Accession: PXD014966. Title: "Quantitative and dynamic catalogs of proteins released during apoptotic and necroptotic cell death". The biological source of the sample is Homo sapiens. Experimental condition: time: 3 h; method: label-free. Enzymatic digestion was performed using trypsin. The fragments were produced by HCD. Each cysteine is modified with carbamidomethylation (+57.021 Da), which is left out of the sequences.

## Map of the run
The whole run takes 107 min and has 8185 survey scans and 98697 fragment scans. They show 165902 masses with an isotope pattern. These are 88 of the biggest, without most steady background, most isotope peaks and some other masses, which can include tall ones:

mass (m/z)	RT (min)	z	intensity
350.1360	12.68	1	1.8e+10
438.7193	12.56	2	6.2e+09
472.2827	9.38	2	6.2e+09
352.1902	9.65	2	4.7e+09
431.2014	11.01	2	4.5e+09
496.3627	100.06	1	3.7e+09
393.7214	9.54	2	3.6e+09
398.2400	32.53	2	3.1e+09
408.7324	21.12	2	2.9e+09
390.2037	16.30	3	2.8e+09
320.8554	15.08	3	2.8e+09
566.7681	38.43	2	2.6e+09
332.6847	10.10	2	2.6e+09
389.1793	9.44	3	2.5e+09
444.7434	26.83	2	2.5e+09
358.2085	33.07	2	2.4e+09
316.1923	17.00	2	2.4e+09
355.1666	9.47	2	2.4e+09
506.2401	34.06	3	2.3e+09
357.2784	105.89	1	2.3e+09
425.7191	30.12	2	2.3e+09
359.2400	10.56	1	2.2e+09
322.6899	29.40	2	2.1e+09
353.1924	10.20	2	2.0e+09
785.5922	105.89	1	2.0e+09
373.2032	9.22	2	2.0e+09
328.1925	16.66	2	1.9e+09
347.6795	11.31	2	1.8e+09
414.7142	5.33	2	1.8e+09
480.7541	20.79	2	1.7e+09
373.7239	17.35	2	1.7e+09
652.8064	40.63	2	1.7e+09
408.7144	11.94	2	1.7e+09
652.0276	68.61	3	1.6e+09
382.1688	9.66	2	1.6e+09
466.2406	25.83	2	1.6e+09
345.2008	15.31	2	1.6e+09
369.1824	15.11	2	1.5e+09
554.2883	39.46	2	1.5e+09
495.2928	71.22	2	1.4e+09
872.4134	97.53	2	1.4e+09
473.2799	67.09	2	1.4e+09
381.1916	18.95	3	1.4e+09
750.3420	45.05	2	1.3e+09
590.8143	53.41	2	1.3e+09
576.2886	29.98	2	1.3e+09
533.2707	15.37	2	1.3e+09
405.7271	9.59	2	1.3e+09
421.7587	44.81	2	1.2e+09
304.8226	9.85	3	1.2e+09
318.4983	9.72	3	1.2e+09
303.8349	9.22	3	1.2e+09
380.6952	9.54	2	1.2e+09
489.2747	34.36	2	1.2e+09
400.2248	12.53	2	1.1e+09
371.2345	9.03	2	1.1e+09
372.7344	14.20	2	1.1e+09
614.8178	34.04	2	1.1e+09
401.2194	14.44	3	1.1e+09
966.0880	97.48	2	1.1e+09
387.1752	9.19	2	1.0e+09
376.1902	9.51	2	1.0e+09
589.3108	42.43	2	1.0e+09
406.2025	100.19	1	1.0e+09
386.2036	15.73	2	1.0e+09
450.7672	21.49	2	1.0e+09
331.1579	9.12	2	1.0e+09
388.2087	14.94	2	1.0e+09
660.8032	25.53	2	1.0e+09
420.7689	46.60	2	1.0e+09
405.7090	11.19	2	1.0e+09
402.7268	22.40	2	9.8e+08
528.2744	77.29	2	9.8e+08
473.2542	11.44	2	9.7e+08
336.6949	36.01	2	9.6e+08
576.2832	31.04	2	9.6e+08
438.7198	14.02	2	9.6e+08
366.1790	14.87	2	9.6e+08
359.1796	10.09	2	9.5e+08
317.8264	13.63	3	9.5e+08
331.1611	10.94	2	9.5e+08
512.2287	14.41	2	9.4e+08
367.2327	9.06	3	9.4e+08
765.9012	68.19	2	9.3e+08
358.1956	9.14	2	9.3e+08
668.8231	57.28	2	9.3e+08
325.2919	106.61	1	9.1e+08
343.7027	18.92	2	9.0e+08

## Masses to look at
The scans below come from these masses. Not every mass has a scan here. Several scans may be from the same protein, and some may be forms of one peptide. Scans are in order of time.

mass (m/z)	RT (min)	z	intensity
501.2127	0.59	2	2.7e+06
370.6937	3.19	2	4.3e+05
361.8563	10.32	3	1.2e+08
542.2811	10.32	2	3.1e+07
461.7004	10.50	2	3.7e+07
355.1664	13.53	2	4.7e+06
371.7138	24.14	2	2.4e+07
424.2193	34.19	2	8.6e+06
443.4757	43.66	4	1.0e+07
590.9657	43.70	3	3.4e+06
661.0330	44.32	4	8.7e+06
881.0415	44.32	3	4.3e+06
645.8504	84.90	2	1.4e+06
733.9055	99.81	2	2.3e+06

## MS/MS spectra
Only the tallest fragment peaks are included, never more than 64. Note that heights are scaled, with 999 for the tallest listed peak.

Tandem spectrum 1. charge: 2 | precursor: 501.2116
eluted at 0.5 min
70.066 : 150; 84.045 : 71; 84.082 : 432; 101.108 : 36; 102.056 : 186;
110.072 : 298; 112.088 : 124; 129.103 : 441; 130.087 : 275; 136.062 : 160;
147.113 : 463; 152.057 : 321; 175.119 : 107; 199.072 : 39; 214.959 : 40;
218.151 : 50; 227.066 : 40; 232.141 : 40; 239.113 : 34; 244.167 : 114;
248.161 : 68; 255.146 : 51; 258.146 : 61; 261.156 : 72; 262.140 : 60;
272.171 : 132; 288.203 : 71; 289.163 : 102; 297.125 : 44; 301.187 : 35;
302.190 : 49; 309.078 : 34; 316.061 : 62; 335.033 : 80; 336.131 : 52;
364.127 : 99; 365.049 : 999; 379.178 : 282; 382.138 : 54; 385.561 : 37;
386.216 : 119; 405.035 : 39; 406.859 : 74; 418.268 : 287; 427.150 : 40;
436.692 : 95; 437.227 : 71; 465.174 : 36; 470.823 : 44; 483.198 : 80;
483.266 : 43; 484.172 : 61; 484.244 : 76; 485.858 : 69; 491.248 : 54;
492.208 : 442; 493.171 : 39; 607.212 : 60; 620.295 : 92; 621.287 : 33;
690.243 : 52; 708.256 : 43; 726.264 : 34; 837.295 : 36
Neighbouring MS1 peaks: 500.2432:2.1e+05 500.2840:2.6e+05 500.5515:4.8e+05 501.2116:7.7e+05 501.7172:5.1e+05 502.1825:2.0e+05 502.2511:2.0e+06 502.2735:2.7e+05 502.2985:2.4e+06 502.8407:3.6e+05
Proposed peptide: EDHENTEK (confident)
From: Transport and Golgi organization protein 1 homolog (MIA3, Q5JRA6)
Ions assigned:
70.066 : 150 none; 84.045 : 71 E-H2O immonium; 84.082 : 432 K-NH3 immonium; 101.108 : 36 K immonium; 102.056 : 186 a1;
110.072 : 298 H immonium; 112.088 : 124 none; 129.103 : 441 y1-H2O; 130.087 : 275 y1-NH3; 136.062 : 160 none;
147.113 : 463 y1; 152.057 : 321 none; 175.119 : 107 none; 199.072 : 39 none; 214.959 : 40 none;
218.151 : 50 none; 227.066 : 40 b2-H2O; 232.141 : 40 none; 239.113 : 34 none; 244.167 : 114 none;
248.161 : 68 none; 255.146 : 51 none; 258.146 : 61 y2-H2O; 261.156 : 72 none; 262.140 : 60 none;
272.171 : 132 none; 288.203 : 71 none; 289.163 : 102 none; 297.125 : 44 none; 301.187 : 35 none;
302.190 : 49 none; 309.078 : 34 none; 316.061 : 62 none; 335.033 : 80 none; 336.131 : 52 none;
364.127 : 99 b3-H2O; 365.049 : 999 none; 379.178 : 282 y6(2+); 382.138 : 54 b3; 385.561 : 37 none;
386.216 : 119 none; 405.035 : 39 none; 406.859 : 74 none; 418.268 : 287 none; 427.150 : 40 none;
436.692 : 95 y7(2+); 437.227 : 71 none; 465.174 : 36 none; 470.823 : 44 none; 483.198 : 80 none;
483.266 : 43 none; 484.172 : 61 none; 484.244 : 76 none; 485.858 : 69 none; 491.248 : 54 y4;
492.208 : 442 precursor-H2O(2+); 493.171 : 39 b4-H2O; 607.212 : 60 b5-H2O; 620.295 : 92 y5; 621.287 : 33 none;
690.243 : 52 none; 708.256 : 43 b6-H2O; 726.264 : 34 b6; 837.295 : 36 b7-H2O

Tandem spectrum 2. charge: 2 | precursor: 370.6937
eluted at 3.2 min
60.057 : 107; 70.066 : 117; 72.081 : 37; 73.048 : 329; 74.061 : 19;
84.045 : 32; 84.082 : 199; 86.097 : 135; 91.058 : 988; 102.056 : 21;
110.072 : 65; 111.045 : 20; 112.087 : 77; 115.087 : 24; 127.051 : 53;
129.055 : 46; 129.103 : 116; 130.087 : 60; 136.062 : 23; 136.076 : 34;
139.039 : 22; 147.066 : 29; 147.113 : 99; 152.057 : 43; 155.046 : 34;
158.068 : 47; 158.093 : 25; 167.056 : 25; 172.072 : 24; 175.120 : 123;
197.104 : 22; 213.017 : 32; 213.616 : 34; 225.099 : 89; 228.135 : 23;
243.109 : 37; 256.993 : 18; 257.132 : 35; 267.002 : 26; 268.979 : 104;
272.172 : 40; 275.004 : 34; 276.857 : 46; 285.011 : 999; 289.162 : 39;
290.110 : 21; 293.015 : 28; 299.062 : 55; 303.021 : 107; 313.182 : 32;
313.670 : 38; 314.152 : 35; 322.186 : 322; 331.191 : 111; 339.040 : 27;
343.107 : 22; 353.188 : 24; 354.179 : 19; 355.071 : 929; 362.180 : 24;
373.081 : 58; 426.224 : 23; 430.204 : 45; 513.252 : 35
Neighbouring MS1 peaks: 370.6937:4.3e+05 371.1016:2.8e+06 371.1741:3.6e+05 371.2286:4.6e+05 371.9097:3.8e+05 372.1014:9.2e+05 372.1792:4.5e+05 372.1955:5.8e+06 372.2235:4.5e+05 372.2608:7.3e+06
Proposed peptide: LNSHGGR (probable)
From: Tight junction protein 2 (TJP2, Q9UDY2)
Ions assigned:
60.057 : 107 none; 70.066 : 117 none; 72.081 : 37 none; 73.048 : 329 none; 74.061 : 19 none;
84.045 : 32 none; 84.082 : 199 none; 86.097 : 135 L/I immonium; 91.058 : 988 none; 102.056 : 21 none;
110.072 : 65 H immonium; 111.045 : 20 none; 112.087 : 77 R-NH3 immonium; 115.087 : 24 none; 127.051 : 53 none;
129.055 : 46 none; 129.103 : 116 none; 130.087 : 60 none; 136.062 : 23 none; 136.076 : 34 none;
139.039 : 22 none; 147.066 : 29 none; 147.113 : 99 none; 152.057 : 43 none; 155.046 : 34 none;
158.068 : 47 none; 158.093 : 25 y1-NH3; 167.056 : 25 none; 172.072 : 24 none; 175.120 : 123 y1;
197.104 : 22 none; 213.017 : 32 none; 213.616 : 34 y4(2+); 225.099 : 89 none; 228.135 : 23 b2;
243.109 : 37 none; 256.993 : 18 none; 257.132 : 35 y5(2+); 267.002 : 26 none; 268.979 : 104 none;
272.172 : 40 none; 275.004 : 34 none; 276.857 : 46 none; 285.011 : 999 none; 289.162 : 39 y3;
290.110 : 21 none; 293.015 : 28 none; 299.062 : 55 none; 303.021 : 107 none; 313.182 : 32 none;
313.670 : 38 none; 314.152 : 35 y6(2+); 322.186 : 322 none; 331.191 : 111 none; 339.040 : 27 none;
343.107 : 22 none; 353.188 : 24 none; 354.179 : 19 none; 355.071 : 929 none; 362.180 : 24 precursor-NH3(2+);
373.081 : 58 none; 426.224 : 23 y4; 430.204 : 45 none; 513.252 : 35 y5

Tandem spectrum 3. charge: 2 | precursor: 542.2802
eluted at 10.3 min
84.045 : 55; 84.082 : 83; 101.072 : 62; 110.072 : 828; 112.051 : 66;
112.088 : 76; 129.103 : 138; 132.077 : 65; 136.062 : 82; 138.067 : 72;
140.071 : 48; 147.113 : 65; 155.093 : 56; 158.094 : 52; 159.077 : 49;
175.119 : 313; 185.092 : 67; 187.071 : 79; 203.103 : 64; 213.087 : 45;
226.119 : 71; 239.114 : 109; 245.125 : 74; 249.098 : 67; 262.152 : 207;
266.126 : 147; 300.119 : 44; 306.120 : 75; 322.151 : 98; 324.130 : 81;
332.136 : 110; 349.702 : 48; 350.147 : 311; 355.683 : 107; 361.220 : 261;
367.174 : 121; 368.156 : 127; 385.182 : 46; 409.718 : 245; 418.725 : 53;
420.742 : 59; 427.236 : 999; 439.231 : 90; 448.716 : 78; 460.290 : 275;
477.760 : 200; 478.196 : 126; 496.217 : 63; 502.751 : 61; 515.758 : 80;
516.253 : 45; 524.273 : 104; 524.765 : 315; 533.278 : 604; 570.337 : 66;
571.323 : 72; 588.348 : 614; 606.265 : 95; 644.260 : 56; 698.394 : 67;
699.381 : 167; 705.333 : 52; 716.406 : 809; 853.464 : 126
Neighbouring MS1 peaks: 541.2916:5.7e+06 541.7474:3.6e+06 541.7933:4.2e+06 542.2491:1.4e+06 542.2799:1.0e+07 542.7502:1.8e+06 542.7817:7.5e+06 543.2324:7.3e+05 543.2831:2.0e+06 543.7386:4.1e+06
Proposed peptide: ETHQQVVSR (confident)
From: Na(+)/H(+) exchange regulatory cofactor NHE-RF1 (NHERF1, O14745)
Ions assigned:
84.045 : 55 E-H2O immonium; 84.082 : 83 none; 101.072 : 62 Q immonium; 110.072 : 828 H immonium; 112.051 : 66 none;
112.088 : 76 R-NH3 immonium; 129.103 : 138 none; 132.077 : 65 none; 136.062 : 82 none; 138.067 : 72 none;
140.071 : 48 none; 147.113 : 65 none; 155.093 : 56 none; 158.094 : 52 y1-NH3; 159.077 : 49 none;
175.119 : 313 y1; 185.092 : 67 none; 187.071 : 79 none; 203.103 : 64 a2; 213.087 : 45 b2-H2O;
226.119 : 71 none; 239.114 : 109 internal-TH; 245.125 : 74 y2-NH3; 249.098 : 67 none; 262.152 : 207 y2;
266.126 : 147 internal-HQ; 300.119 : 44 none; 306.120 : 75 none; 322.151 : 98 none; 324.130 : 81 none;
332.136 : 110 none; 349.702 : 48 y6-H2O(2+); 350.147 : 311 b3-H2O; 355.683 : 107 none; 361.220 : 261 y3;
367.174 : 121 internal-THQ; 368.156 : 127 b3; 385.182 : 46 none; 409.718 : 245 none; 418.725 : 53 y7-NH3(2+);
420.742 : 59 none; 427.236 : 999 y7(2+); 439.231 : 90 none; 448.716 : 78 none; 460.290 : 275 y4;
477.760 : 200 y8(2+); 478.196 : 126 none; 496.217 : 63 b4; 502.751 : 61 none; 515.758 : 80 none;
516.253 : 45 none; 524.273 : 104 none; 524.765 : 315 none; 533.278 : 604 precursor-H2O(2+); 570.337 : 66 y5-H2O;
571.323 : 72 y5-NH3; 588.348 : 614 y5; 606.265 : 95 b5-H2O; 644.260 : 56 none; 698.394 : 67 y6-H2O;
699.381 : 167 y6-NH3; 705.333 : 52 b6-H2O; 716.406 : 809 y6; 853.464 : 126 y7

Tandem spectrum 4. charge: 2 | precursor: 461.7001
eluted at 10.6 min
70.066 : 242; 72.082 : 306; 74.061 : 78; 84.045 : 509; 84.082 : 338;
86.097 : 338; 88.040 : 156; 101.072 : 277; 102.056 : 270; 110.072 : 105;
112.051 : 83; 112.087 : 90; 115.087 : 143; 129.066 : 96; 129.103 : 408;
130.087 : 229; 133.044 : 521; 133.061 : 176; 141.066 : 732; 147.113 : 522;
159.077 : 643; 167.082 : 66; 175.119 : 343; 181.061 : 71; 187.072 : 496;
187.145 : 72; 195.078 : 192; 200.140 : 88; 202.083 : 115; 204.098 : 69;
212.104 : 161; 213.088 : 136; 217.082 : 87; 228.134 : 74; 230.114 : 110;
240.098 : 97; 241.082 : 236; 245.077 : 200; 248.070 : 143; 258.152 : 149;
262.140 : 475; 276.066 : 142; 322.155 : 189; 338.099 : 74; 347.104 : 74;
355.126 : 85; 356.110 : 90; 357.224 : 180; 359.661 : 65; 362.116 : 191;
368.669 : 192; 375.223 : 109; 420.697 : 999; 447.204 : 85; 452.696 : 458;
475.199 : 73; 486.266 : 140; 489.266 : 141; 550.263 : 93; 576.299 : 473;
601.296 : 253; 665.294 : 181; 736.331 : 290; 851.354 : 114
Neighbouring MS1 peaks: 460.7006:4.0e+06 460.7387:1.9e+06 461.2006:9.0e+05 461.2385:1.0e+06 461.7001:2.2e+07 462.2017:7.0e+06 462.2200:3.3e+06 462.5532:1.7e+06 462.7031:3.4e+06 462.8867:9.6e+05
Proposed peptide: ADCSNIDK (confident)
From: MOB-like protein phocein (MOB4, Q9Y3A3)
Ions assigned:
70.066 : 242 none; 72.082 : 306 none; 74.061 : 78 none; 84.045 : 509 none; 84.082 : 338 K-NH3 immonium;
86.097 : 338 L/I immonium; 88.040 : 156 D immonium; 101.072 : 277 none; 102.056 : 270 none; 110.072 : 105 none;
112.051 : 83 none; 112.087 : 90 none; 115.087 : 143 none; 129.066 : 96 none; 129.103 : 408 y1-H2O;
130.087 : 229 y1-NH3; 133.044 : 521 C(cam) immonium; 133.061 : 176 none; 141.066 : 732 none; 147.113 : 522 y1;
159.077 : 643 a2; 167.082 : 66 none; 175.119 : 343 none; 181.061 : 71 none; 187.072 : 496 b2;
187.145 : 72 none; 195.078 : 192 none; 200.140 : 88 none; 202.083 : 115 none; 204.098 : 69 none;
212.104 : 161 none; 213.088 : 136 none; 217.082 : 87 none; 228.134 : 74 none; 230.114 : 110 none;
240.098 : 97 none; 241.082 : 236 none; 245.077 : 200 none; 248.070 : 143 none; 258.152 : 149 none;
262.140 : 475 y2; 276.066 : 142 none; 322.155 : 189 none; 338.099 : 74 none; 347.104 : 74 b3;
355.126 : 85 none; 356.110 : 90 none; 357.224 : 180 none; 359.661 : 65 y6-H2O(2+); 362.116 : 191 internal-CSN;
368.669 : 192 y6(2+); 375.223 : 109 y3; 420.697 : 999 none; 447.204 : 85 none; 452.696 : 458 precursor-H2O(2+);
475.199 : 73 internal-CSNI; 486.266 : 140 none; 489.266 : 141 y4; 550.263 : 93 none; 576.299 : 473 y5;
601.296 : 253 none; 665.294 : 181 none; 736.331 : 290 y6; 851.354 : 114 y7

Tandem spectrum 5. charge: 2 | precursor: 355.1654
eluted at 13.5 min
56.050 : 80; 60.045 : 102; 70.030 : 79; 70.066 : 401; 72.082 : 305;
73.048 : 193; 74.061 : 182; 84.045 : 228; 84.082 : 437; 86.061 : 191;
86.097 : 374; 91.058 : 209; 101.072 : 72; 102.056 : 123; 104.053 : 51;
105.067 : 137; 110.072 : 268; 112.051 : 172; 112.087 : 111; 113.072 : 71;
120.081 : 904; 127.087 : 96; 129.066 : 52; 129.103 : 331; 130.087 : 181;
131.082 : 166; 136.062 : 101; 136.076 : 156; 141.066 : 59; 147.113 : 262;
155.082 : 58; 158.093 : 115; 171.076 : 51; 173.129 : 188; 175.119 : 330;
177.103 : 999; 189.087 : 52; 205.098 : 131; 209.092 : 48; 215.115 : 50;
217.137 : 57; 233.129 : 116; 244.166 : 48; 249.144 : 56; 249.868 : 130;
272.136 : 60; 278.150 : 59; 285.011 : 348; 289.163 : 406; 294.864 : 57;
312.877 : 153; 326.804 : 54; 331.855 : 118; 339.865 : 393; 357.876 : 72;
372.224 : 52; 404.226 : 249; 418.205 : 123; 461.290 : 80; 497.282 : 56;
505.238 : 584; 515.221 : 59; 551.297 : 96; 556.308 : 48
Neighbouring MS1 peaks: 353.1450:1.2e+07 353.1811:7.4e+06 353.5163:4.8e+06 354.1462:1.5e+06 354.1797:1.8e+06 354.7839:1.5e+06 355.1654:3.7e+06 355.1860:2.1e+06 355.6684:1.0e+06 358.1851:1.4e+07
Proposed peptide: GFSEGGR (probable)
From: Sarcoplasmic/endoplasmic reticulum calcium ATPase regulator ARLN (ARLN, Q8WVX3)
Ions assigned:
56.050 : 80 none; 60.045 : 102 S immonium; 70.030 : 79 none; 70.066 : 401 none; 72.082 : 305 none;
73.048 : 193 none; 74.061 : 182 none; 84.045 : 228 E-H2O immonium; 84.082 : 437 none; 86.061 : 191 none;
86.097 : 374 none; 91.058 : 209 none; 101.072 : 72 none; 102.056 : 123 E immonium; 104.053 : 51 none;
105.067 : 137 none; 110.072 : 268 none; 112.051 : 172 none; 112.087 : 111 R-NH3 immonium; 113.072 : 71 none;
120.081 : 904 F immonium; 127.087 : 96 none; 129.066 : 52 none; 129.103 : 331 none; 130.087 : 181 none;
131.082 : 166 none; 136.062 : 101 none; 136.076 : 156 none; 141.066 : 59 none; 147.113 : 262 none;
155.082 : 58 none; 158.093 : 115 y1-NH3; 171.076 : 51 none; 173.129 : 188 none; 175.119 : 330 y1;
177.103 : 999 a2; 189.087 : 52 none; 205.098 : 131 b2; 209.092 : 48 none; 215.115 : 50 y2-NH3;
217.137 : 57 none; 233.129 : 116 none; 244.166 : 48 none; 249.144 : 56 none; 249.868 : 130 none;
272.136 : 60 y3-NH3; 278.150 : 59 none; 285.011 : 348 none; 289.163 : 406 y3; 294.864 : 57 none;
312.877 : 153 none; 326.804 : 54 none; 331.855 : 118 none; 339.865 : 393 none; 357.876 : 72 none;
372.224 : 52 none; 404.226 : 249 none; 418.205 : 123 y4; 461.290 : 80 none; 497.282 : 56 none;
505.238 : 584 y5; 515.221 : 59 none; 551.297 : 96 none; 556.308 : 48 none

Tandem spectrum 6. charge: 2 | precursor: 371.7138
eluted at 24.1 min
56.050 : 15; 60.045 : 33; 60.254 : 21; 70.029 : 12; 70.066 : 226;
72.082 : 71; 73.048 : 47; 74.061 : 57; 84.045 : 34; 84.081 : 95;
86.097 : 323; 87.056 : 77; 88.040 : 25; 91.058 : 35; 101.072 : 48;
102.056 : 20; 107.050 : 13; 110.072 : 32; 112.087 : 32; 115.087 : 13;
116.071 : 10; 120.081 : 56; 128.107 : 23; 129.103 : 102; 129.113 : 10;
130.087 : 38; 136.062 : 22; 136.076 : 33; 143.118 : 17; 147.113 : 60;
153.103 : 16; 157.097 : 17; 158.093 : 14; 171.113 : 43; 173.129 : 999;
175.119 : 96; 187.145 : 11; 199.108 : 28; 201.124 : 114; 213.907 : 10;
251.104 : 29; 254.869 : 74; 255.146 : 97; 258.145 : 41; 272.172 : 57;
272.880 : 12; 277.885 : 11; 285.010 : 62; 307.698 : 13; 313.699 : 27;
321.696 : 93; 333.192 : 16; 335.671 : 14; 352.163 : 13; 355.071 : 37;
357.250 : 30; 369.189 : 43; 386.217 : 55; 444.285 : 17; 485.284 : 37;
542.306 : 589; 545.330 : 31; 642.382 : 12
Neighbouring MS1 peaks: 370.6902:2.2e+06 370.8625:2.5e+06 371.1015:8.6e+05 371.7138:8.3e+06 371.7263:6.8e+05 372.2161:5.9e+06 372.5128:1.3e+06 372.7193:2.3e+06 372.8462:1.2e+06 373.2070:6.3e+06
Proposed peptide: TVVGNPR (possible); else TVGVNPR (unlikely)
The order of two neighbouring residues is in doubt.
From: Transmembrane 9 superfamily member 1 (TM9SF1, O15321), if the peptide is right
Ions assigned, assuming the first:
56.050 : 15 none; 60.045 : 33 none; 60.254 : 21 none; 70.029 : 12 none; 70.066 : 226 P immonium;
72.082 : 71 V immonium; 73.048 : 47 none; 74.061 : 57 a1; 84.045 : 34 none; 84.081 : 95 none;
86.097 : 323 none; 87.056 : 77 N immonium; 88.040 : 25 none; 91.058 : 35 none; 101.072 : 48 none;
102.056 : 20 none; 107.050 : 13 none; 110.072 : 32 none; 112.087 : 32 R-NH3 immonium; 115.087 : 13 none;
116.071 : 10 none; 120.081 : 56 none; 128.107 : 23 none; 129.103 : 102 internal-VG-CO; 129.113 : 10 R immonium;
130.087 : 38 none; 136.062 : 22 none; 136.076 : 33 none; 143.118 : 17 none; 147.113 : 60 none;
153.103 : 16 none; 157.097 : 17 internal-VG; 158.093 : 14 y1-NH3; 171.113 : 43 none; 173.129 : 999 a2;
175.119 : 96 y1; 187.145 : 11 none; 199.108 : 28 none; 201.124 : 114 b2; 213.907 : 10 none;
251.104 : 29 none; 254.869 : 74 none; 255.146 : 97 y2-NH3; 258.145 : 41 none; 272.172 : 57 y2;
272.880 : 12 none; 277.885 : 11 none; 285.010 : 62 none; 307.698 : 13 none; 313.699 : 27 none;
321.696 : 93 none; 333.192 : 16 none; 335.671 : 14 none; 352.163 : 13 none; 355.071 : 37 none;
357.250 : 30 none; 369.189 : 43 y3-NH3; 386.217 : 55 y3; 444.285 : 17 none; 485.284 : 37 none;
542.306 : 589 y5; 545.330 : 31 none; 642.382 : 12 none
Further peaks fit a co-eluting peptide: TPTSPLK (2+), giving y1 147.113, b2 199.108, y3 357.250, y4 444.285, y5 545.330, y6 642.382

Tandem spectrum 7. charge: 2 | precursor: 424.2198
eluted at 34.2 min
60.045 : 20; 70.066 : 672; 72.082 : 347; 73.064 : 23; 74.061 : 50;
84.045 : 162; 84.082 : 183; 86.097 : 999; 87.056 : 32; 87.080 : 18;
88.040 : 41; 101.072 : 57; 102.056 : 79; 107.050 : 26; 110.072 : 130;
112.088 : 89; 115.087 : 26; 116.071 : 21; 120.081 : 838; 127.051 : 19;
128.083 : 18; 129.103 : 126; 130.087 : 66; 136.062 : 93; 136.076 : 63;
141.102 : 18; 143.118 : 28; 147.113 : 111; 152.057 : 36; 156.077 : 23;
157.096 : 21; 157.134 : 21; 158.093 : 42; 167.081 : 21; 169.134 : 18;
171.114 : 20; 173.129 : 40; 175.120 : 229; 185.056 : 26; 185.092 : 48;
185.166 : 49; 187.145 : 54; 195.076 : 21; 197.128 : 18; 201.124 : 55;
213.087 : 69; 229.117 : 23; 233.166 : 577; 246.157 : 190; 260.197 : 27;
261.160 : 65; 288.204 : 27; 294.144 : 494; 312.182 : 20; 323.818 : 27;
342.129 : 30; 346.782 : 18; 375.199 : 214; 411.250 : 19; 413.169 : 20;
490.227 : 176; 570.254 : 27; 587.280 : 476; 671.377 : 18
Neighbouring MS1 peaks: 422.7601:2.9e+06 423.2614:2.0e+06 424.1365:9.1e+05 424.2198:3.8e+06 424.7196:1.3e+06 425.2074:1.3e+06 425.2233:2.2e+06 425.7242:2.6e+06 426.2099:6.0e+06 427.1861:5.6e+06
Proposed peptide: none found

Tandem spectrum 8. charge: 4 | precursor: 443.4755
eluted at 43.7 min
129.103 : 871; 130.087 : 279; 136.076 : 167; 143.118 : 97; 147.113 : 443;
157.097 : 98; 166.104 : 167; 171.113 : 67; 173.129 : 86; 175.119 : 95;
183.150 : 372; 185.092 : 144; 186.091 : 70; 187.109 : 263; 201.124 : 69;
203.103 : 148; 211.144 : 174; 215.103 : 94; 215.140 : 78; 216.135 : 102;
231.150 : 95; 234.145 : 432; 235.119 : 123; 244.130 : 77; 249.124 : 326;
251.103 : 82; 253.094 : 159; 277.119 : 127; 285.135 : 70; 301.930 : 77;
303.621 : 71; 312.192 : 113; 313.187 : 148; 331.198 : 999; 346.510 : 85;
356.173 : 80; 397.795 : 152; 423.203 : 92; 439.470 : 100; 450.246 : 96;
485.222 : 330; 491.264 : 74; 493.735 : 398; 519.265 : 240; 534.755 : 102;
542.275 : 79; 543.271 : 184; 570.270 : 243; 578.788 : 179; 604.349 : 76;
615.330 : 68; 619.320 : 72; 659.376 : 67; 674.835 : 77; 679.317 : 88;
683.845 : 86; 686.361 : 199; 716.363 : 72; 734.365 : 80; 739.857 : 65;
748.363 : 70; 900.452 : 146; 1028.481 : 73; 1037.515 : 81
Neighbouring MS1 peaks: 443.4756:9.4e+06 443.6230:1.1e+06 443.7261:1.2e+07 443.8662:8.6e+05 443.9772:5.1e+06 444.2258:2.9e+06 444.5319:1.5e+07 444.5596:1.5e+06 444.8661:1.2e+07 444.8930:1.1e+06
Proposed peptide: KFEESIHDVAFHPSK (confident)
From: Striatin (STRN, O43815)
Ions assigned:
129.103 : 871 y1-H2O; 130.087 : 279 y1-NH3; 136.076 : 167 none; 143.118 : 97 internal-VA-CO; 147.113 : 443 y1;
157.097 : 98 y3-H2O(2+); 166.104 : 167 y3(2+); 171.113 : 67 internal-VA; 173.129 : 86 internal-SI-CO; 175.119 : 95 none;
183.150 : 372 none; 185.092 : 144 internal-PS; 186.091 : 70 none; 187.109 : 263 internal-DV-CO; 201.124 : 69 internal-SI;
203.103 : 148 none; 211.144 : 174 none; 215.103 : 94 internal-DV; 215.140 : 78 none; 216.135 : 102 y2-H2O;
231.150 : 95 none; 234.145 : 432 y2; 235.119 : 123 internal-HP; 244.130 : 77 none; 249.124 : 326 internal-FE-CO;
251.103 : 82 none; 253.094 : 159 internal-HD; 277.119 : 127 internal-FE; 285.135 : 70 internal-FH; 301.930 : 77 none;
303.621 : 71 none; 312.192 : 113 none; 313.187 : 148 y3-H2O; 331.198 : 999 y3; 346.510 : 85 y9(3+);
356.173 : 80 internal-AFH; 397.795 : 152 none; 423.203 : 92 internal-HDVA; 439.470 : 100 none; 450.246 : 96 y4-H2O;
485.222 : 330 b8-NH3(2+); 491.264 : 74 none; 493.735 : 398 b8(2+); 519.265 : 240 y9(2+); 534.755 : 102 b9-NH3(2+);
542.275 : 79 none; 543.271 : 184 b9(2+); 570.270 : 243 b10-NH3(2+); 578.788 : 179 b10(2+); 604.349 : 76 none;
615.330 : 68 y5; 619.320 : 72 y11(2+); 659.376 : 67 none; 674.835 : 77 y12-H2O(2+); 679.317 : 88 none;
683.845 : 86 y12(2+); 686.361 : 199 y6; 716.363 : 72 b6-H2O; 734.365 : 80 b6; 739.857 : 65 y13-NH3(2+);
748.363 : 70 y13(2+); 900.452 : 146 y8; 1028.481 : 73 none; 1037.515 : 81 y9

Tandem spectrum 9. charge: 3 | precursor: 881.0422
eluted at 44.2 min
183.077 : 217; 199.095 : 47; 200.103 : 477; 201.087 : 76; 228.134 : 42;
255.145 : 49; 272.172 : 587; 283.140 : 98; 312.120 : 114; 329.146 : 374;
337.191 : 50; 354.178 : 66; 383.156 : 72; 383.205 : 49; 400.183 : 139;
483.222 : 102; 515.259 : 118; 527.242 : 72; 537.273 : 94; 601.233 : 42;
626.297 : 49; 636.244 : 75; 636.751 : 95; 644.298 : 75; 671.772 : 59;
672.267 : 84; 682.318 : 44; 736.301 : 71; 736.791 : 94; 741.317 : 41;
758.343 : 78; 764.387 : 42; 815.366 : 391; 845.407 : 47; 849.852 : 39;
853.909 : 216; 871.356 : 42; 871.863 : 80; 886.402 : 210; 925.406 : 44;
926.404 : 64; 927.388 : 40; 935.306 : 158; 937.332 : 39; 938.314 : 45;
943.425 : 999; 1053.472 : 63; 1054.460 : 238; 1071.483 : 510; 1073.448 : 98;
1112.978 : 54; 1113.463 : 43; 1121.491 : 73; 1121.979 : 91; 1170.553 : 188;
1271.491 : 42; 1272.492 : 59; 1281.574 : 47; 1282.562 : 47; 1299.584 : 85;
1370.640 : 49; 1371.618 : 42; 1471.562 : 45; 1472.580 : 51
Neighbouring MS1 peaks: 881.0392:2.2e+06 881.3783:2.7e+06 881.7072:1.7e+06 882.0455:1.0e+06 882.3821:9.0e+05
Proposed peptide: AQEAPGQAEPPAAAEVQGAGNENEPR and an iron(III) ion in place of three protons (+52.911 Da), position not fixed by the fragments (probable)
From: Na(+)/H(+) exchange regulatory cofactor NHE-RF1 (NHERF1, O14745)
Ions assigned:
183.077 : 217 b2-NH3; 199.095 : 47 none; 200.103 : 477 b2; 201.087 : 76 internal-EA; 228.134 : 42 internal-VQ;
255.145 : 49 y2-NH3; 272.172 : 587 y2; 283.140 : 98 internal-PGQ; 312.120 : 114 b3-NH3; 329.146 : 374 b3;
337.191 : 50 internal-PPAA; 354.178 : 66 internal-APGQ; 383.156 : 72 b4-NH3; 383.205 : 49 y3-H2O; 400.183 : 139 b4;
483.222 : 102 none; 515.259 : 118 y4; 527.242 : 72 y10-H2O(2+); 537.273 : 94 none; 601.233 : 42 none;
626.297 : 49 none; 636.244 : 75 none; 636.751 : 95 none; 644.298 : 75 y5; 671.772 : 59 none;
672.267 : 84 none; 682.318 : 44 b7; 736.301 : 71 none; 736.791 : 94 none; 741.317 : 41 y6-NH3;
758.343 : 78 y6; 764.387 : 42 none; 815.366 : 391 y7; 845.407 : 47 none; 849.852 : 39 none;
853.909 : 216 y17(2+); 871.356 : 42 none; 871.863 : 80 none; 886.402 : 210 y8; 925.406 : 44 y9-H2O;
926.404 : 64 y9-NH3; 927.388 : 40 none; 935.306 : 158 b9; 937.332 : 39 none; 938.314 : 45 none;
943.425 : 999 y9; 1053.472 : 63 y10-H2O; 1054.460 : 238 y10-NH3; 1071.483 : 510 y10; 1073.448 : 98 none;
1112.978 : 54 none; 1113.463 : 43 none; 1121.491 : 73 none; 1121.979 : 91 none; 1170.553 : 188 y11;
1271.491 : 42 b13; 1272.492 : 59 b13 M+1; 1281.574 : 47 y12-H2O; 1282.562 : 47 y12-NH3; 1299.584 : 85 y12;
1370.640 : 49 y13; 1371.618 : 42 none; 1471.562 : 45 b15; 1472.580 : 51 none

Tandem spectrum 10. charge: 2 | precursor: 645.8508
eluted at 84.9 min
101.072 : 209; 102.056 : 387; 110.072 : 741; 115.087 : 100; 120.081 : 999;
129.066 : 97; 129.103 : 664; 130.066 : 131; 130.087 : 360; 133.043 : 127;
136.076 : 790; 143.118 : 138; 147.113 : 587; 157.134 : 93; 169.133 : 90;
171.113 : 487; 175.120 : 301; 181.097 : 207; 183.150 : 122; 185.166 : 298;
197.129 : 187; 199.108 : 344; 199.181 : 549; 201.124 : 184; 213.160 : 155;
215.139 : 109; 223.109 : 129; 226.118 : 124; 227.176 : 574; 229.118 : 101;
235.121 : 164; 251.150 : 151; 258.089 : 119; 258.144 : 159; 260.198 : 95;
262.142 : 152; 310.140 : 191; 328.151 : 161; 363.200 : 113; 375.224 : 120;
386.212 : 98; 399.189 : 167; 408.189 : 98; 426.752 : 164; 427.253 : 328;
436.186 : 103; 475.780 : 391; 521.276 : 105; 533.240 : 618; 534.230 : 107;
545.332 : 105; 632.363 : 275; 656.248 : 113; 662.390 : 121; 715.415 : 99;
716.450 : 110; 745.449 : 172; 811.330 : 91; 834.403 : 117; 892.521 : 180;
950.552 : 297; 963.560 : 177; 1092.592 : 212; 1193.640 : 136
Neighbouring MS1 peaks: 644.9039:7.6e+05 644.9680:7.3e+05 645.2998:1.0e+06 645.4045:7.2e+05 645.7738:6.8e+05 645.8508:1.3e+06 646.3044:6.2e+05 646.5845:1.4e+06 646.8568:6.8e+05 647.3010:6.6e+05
Proposed peptide: PTEAFISGLLDK (confident)
From: Protein phosphatase 1 regulatory subunit 14B (PPP1R14B, Q96C90) (or a close relative)
Ions assigned:
101.072 : 209 none; 102.056 : 387 E immonium; 110.072 : 741 none; 115.087 : 100 none; 120.081 : 999 F immonium;
129.066 : 97 none; 129.103 : 664 y1-H2O; 130.066 : 131 none; 130.087 : 360 y1-NH3; 133.043 : 127 none;
136.076 : 790 none; 143.118 : 138 none; 147.113 : 587 y1; 157.134 : 93 none; 169.133 : 90 none;
171.113 : 487 a2; 175.120 : 301 none; 181.097 : 207 b2-H2O; 183.150 : 122 none; 185.166 : 298 none;
197.129 : 187 none; 199.108 : 344 b2; 199.181 : 549 none; 201.124 : 184 none; 213.160 : 155 none;
215.139 : 109 none; 223.109 : 129 none; 226.118 : 124 none; 227.176 : 574 none; 229.118 : 101 none;
235.121 : 164 none; 251.150 : 151 none; 258.089 : 119 none; 258.144 : 159 internal-ISG; 260.198 : 95 none;
262.142 : 152 y2; 310.140 : 191 b3-H2O; 328.151 : 161 b3; 363.200 : 113 none; 375.224 : 120 y3;
386.212 : 98 none; 399.189 : 167 b4; 408.189 : 98 none; 426.752 : 164 none; 427.253 : 328 none;
436.186 : 103 none; 475.780 : 391 none; 521.276 : 105 none; 533.240 : 618 none; 534.230 : 107 none;
545.332 : 105 y5; 632.363 : 275 y6; 656.248 : 113 none; 662.390 : 121 none; 715.415 : 99 none;
716.450 : 110 none; 745.449 : 172 y7; 811.330 : 91 none; 834.403 : 117 none; 892.521 : 180 y8;
950.552 : 297 none; 963.560 : 177 y9; 1092.592 : 212 y10; 1193.640 : 136 y11

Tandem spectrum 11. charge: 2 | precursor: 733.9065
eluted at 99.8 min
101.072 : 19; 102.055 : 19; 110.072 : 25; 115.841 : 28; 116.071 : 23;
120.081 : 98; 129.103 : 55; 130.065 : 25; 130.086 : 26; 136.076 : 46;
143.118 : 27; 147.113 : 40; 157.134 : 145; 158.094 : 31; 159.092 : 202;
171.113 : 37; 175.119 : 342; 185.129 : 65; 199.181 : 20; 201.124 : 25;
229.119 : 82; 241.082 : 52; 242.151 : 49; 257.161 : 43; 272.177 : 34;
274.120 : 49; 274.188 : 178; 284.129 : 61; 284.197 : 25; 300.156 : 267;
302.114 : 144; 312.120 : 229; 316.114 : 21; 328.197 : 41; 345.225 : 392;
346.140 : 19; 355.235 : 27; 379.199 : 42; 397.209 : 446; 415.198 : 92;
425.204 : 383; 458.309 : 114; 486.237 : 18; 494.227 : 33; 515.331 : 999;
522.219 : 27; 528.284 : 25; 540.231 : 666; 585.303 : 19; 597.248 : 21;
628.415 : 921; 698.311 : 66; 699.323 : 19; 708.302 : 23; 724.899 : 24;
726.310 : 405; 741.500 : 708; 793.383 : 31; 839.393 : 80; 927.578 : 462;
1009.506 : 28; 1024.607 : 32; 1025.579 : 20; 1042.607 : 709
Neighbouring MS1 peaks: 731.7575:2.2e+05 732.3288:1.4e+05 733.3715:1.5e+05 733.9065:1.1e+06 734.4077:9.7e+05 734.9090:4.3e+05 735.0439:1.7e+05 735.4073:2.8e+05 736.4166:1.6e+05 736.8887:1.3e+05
Proposed peptide: [Gln->pyro-Glu]-QEAIDWLLGLAVR (confident)
From: RNA transcription, translation and transport factor protein (RTRAF, Q9Y224)
Ions assigned:
101.072 : 19 Q immonium; 102.055 : 19 E immonium; 110.072 : 25 none; 115.841 : 28 none; 116.071 : 23 none;
120.081 : 98 none; 129.103 : 55 none; 130.065 : 25 none; 130.086 : 26 none; 136.076 : 46 none;
143.118 : 27 internal-LG-CO; 147.113 : 40 none; 157.134 : 145 internal-AI-CO; 158.094 : 31 y1-NH3; 159.092 : 202 W immonium;
171.113 : 37 internal-LG; 175.119 : 342 y1; 185.129 : 65 internal-AI; 199.181 : 20 none; 201.124 : 25 internal-ID-CO;
229.119 : 82 internal-ID; 241.082 : 52 b2; 242.151 : 49 internal-GLA; 257.161 : 43 y2-NH3; 272.177 : 34 none;
274.120 : 49 internal-DW-CO; 274.188 : 178 y2; 284.129 : 61 none; 284.197 : 25 internal-LLG; 300.156 : 267 internal-AID;
302.114 : 144 internal-DW; 312.120 : 229 b3; 316.114 : 21 none; 328.197 : 41 y3-NH3; 345.225 : 392 y3;
346.140 : 19 none; 355.235 : 27 internal-LGLA; 379.199 : 42 none; 397.209 : 446 a4; 415.198 : 92 internal-IDW;
425.204 : 383 b4; 458.309 : 114 y4; 486.237 : 18 internal-AIDW; 494.227 : 33 none; 515.331 : 999 y5;
522.219 : 27 b5-H2O; 528.284 : 25 internal-IDWL; 540.231 : 666 b5; 585.303 : 19 none; 597.248 : 21 none;
628.415 : 921 y6; 698.311 : 66 a6; 699.323 : 19 none; 708.302 : 23 b6-H2O; 724.899 : 24 precursor-H2O(2+);
726.310 : 405 b6; 741.500 : 708 y7; 793.383 : 31 none; 839.393 : 80 b7; 927.578 : 462 y8;
1009.506 : 28 b9; 1024.607 : 32 none; 1025.579 : 20 y9-NH3; 1042.607 : 709 y9

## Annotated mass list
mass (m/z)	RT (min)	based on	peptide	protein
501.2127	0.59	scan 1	EDHENTEK	MIA3
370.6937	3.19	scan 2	LNSHGGR	TJP2
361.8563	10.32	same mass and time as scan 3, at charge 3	ETHQQVVSR	NHERF1
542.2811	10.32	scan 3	ETHQQVVSR	NHERF1
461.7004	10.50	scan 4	ADCSNIDK	MOB4
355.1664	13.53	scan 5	GFSEGGR	ARLN
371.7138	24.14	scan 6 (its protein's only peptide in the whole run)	TVVGNPR (uncertain)	TM9SF1, if the peptide is right (rests on one peptide)
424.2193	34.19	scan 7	unknown	-
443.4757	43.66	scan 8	KFEESIHDVAFHPSK	STRN
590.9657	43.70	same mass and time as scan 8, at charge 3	KFEESIHDVAFHPSK	STRN
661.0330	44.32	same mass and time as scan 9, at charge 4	AQEAPGQAEPPAAAEVQGAGNENEPR + an iron(III) ion in place of three protons (+52.911 Da) (site open)	NHERF1
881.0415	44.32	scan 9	AQEAPGQAEPPAAAEVQGAGNENEPR and an iron(III) ion in place of three protons (+52.911 Da), position not fixed by the fragments	NHERF1
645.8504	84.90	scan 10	PTEAFISGLLDK	PPP1R14B (or a close relative)
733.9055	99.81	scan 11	[Gln->pyro-Glu]-QEAIDWLLGLAVR	RTRAF

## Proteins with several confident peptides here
- Scans 3 and 9: 2 peptides of Na(+)/H(+) exchange regulatory cofactor NHE-RF1 (NHERF1, O14745). These scans cover residues 70-78 and 113-138 of its 358 residues.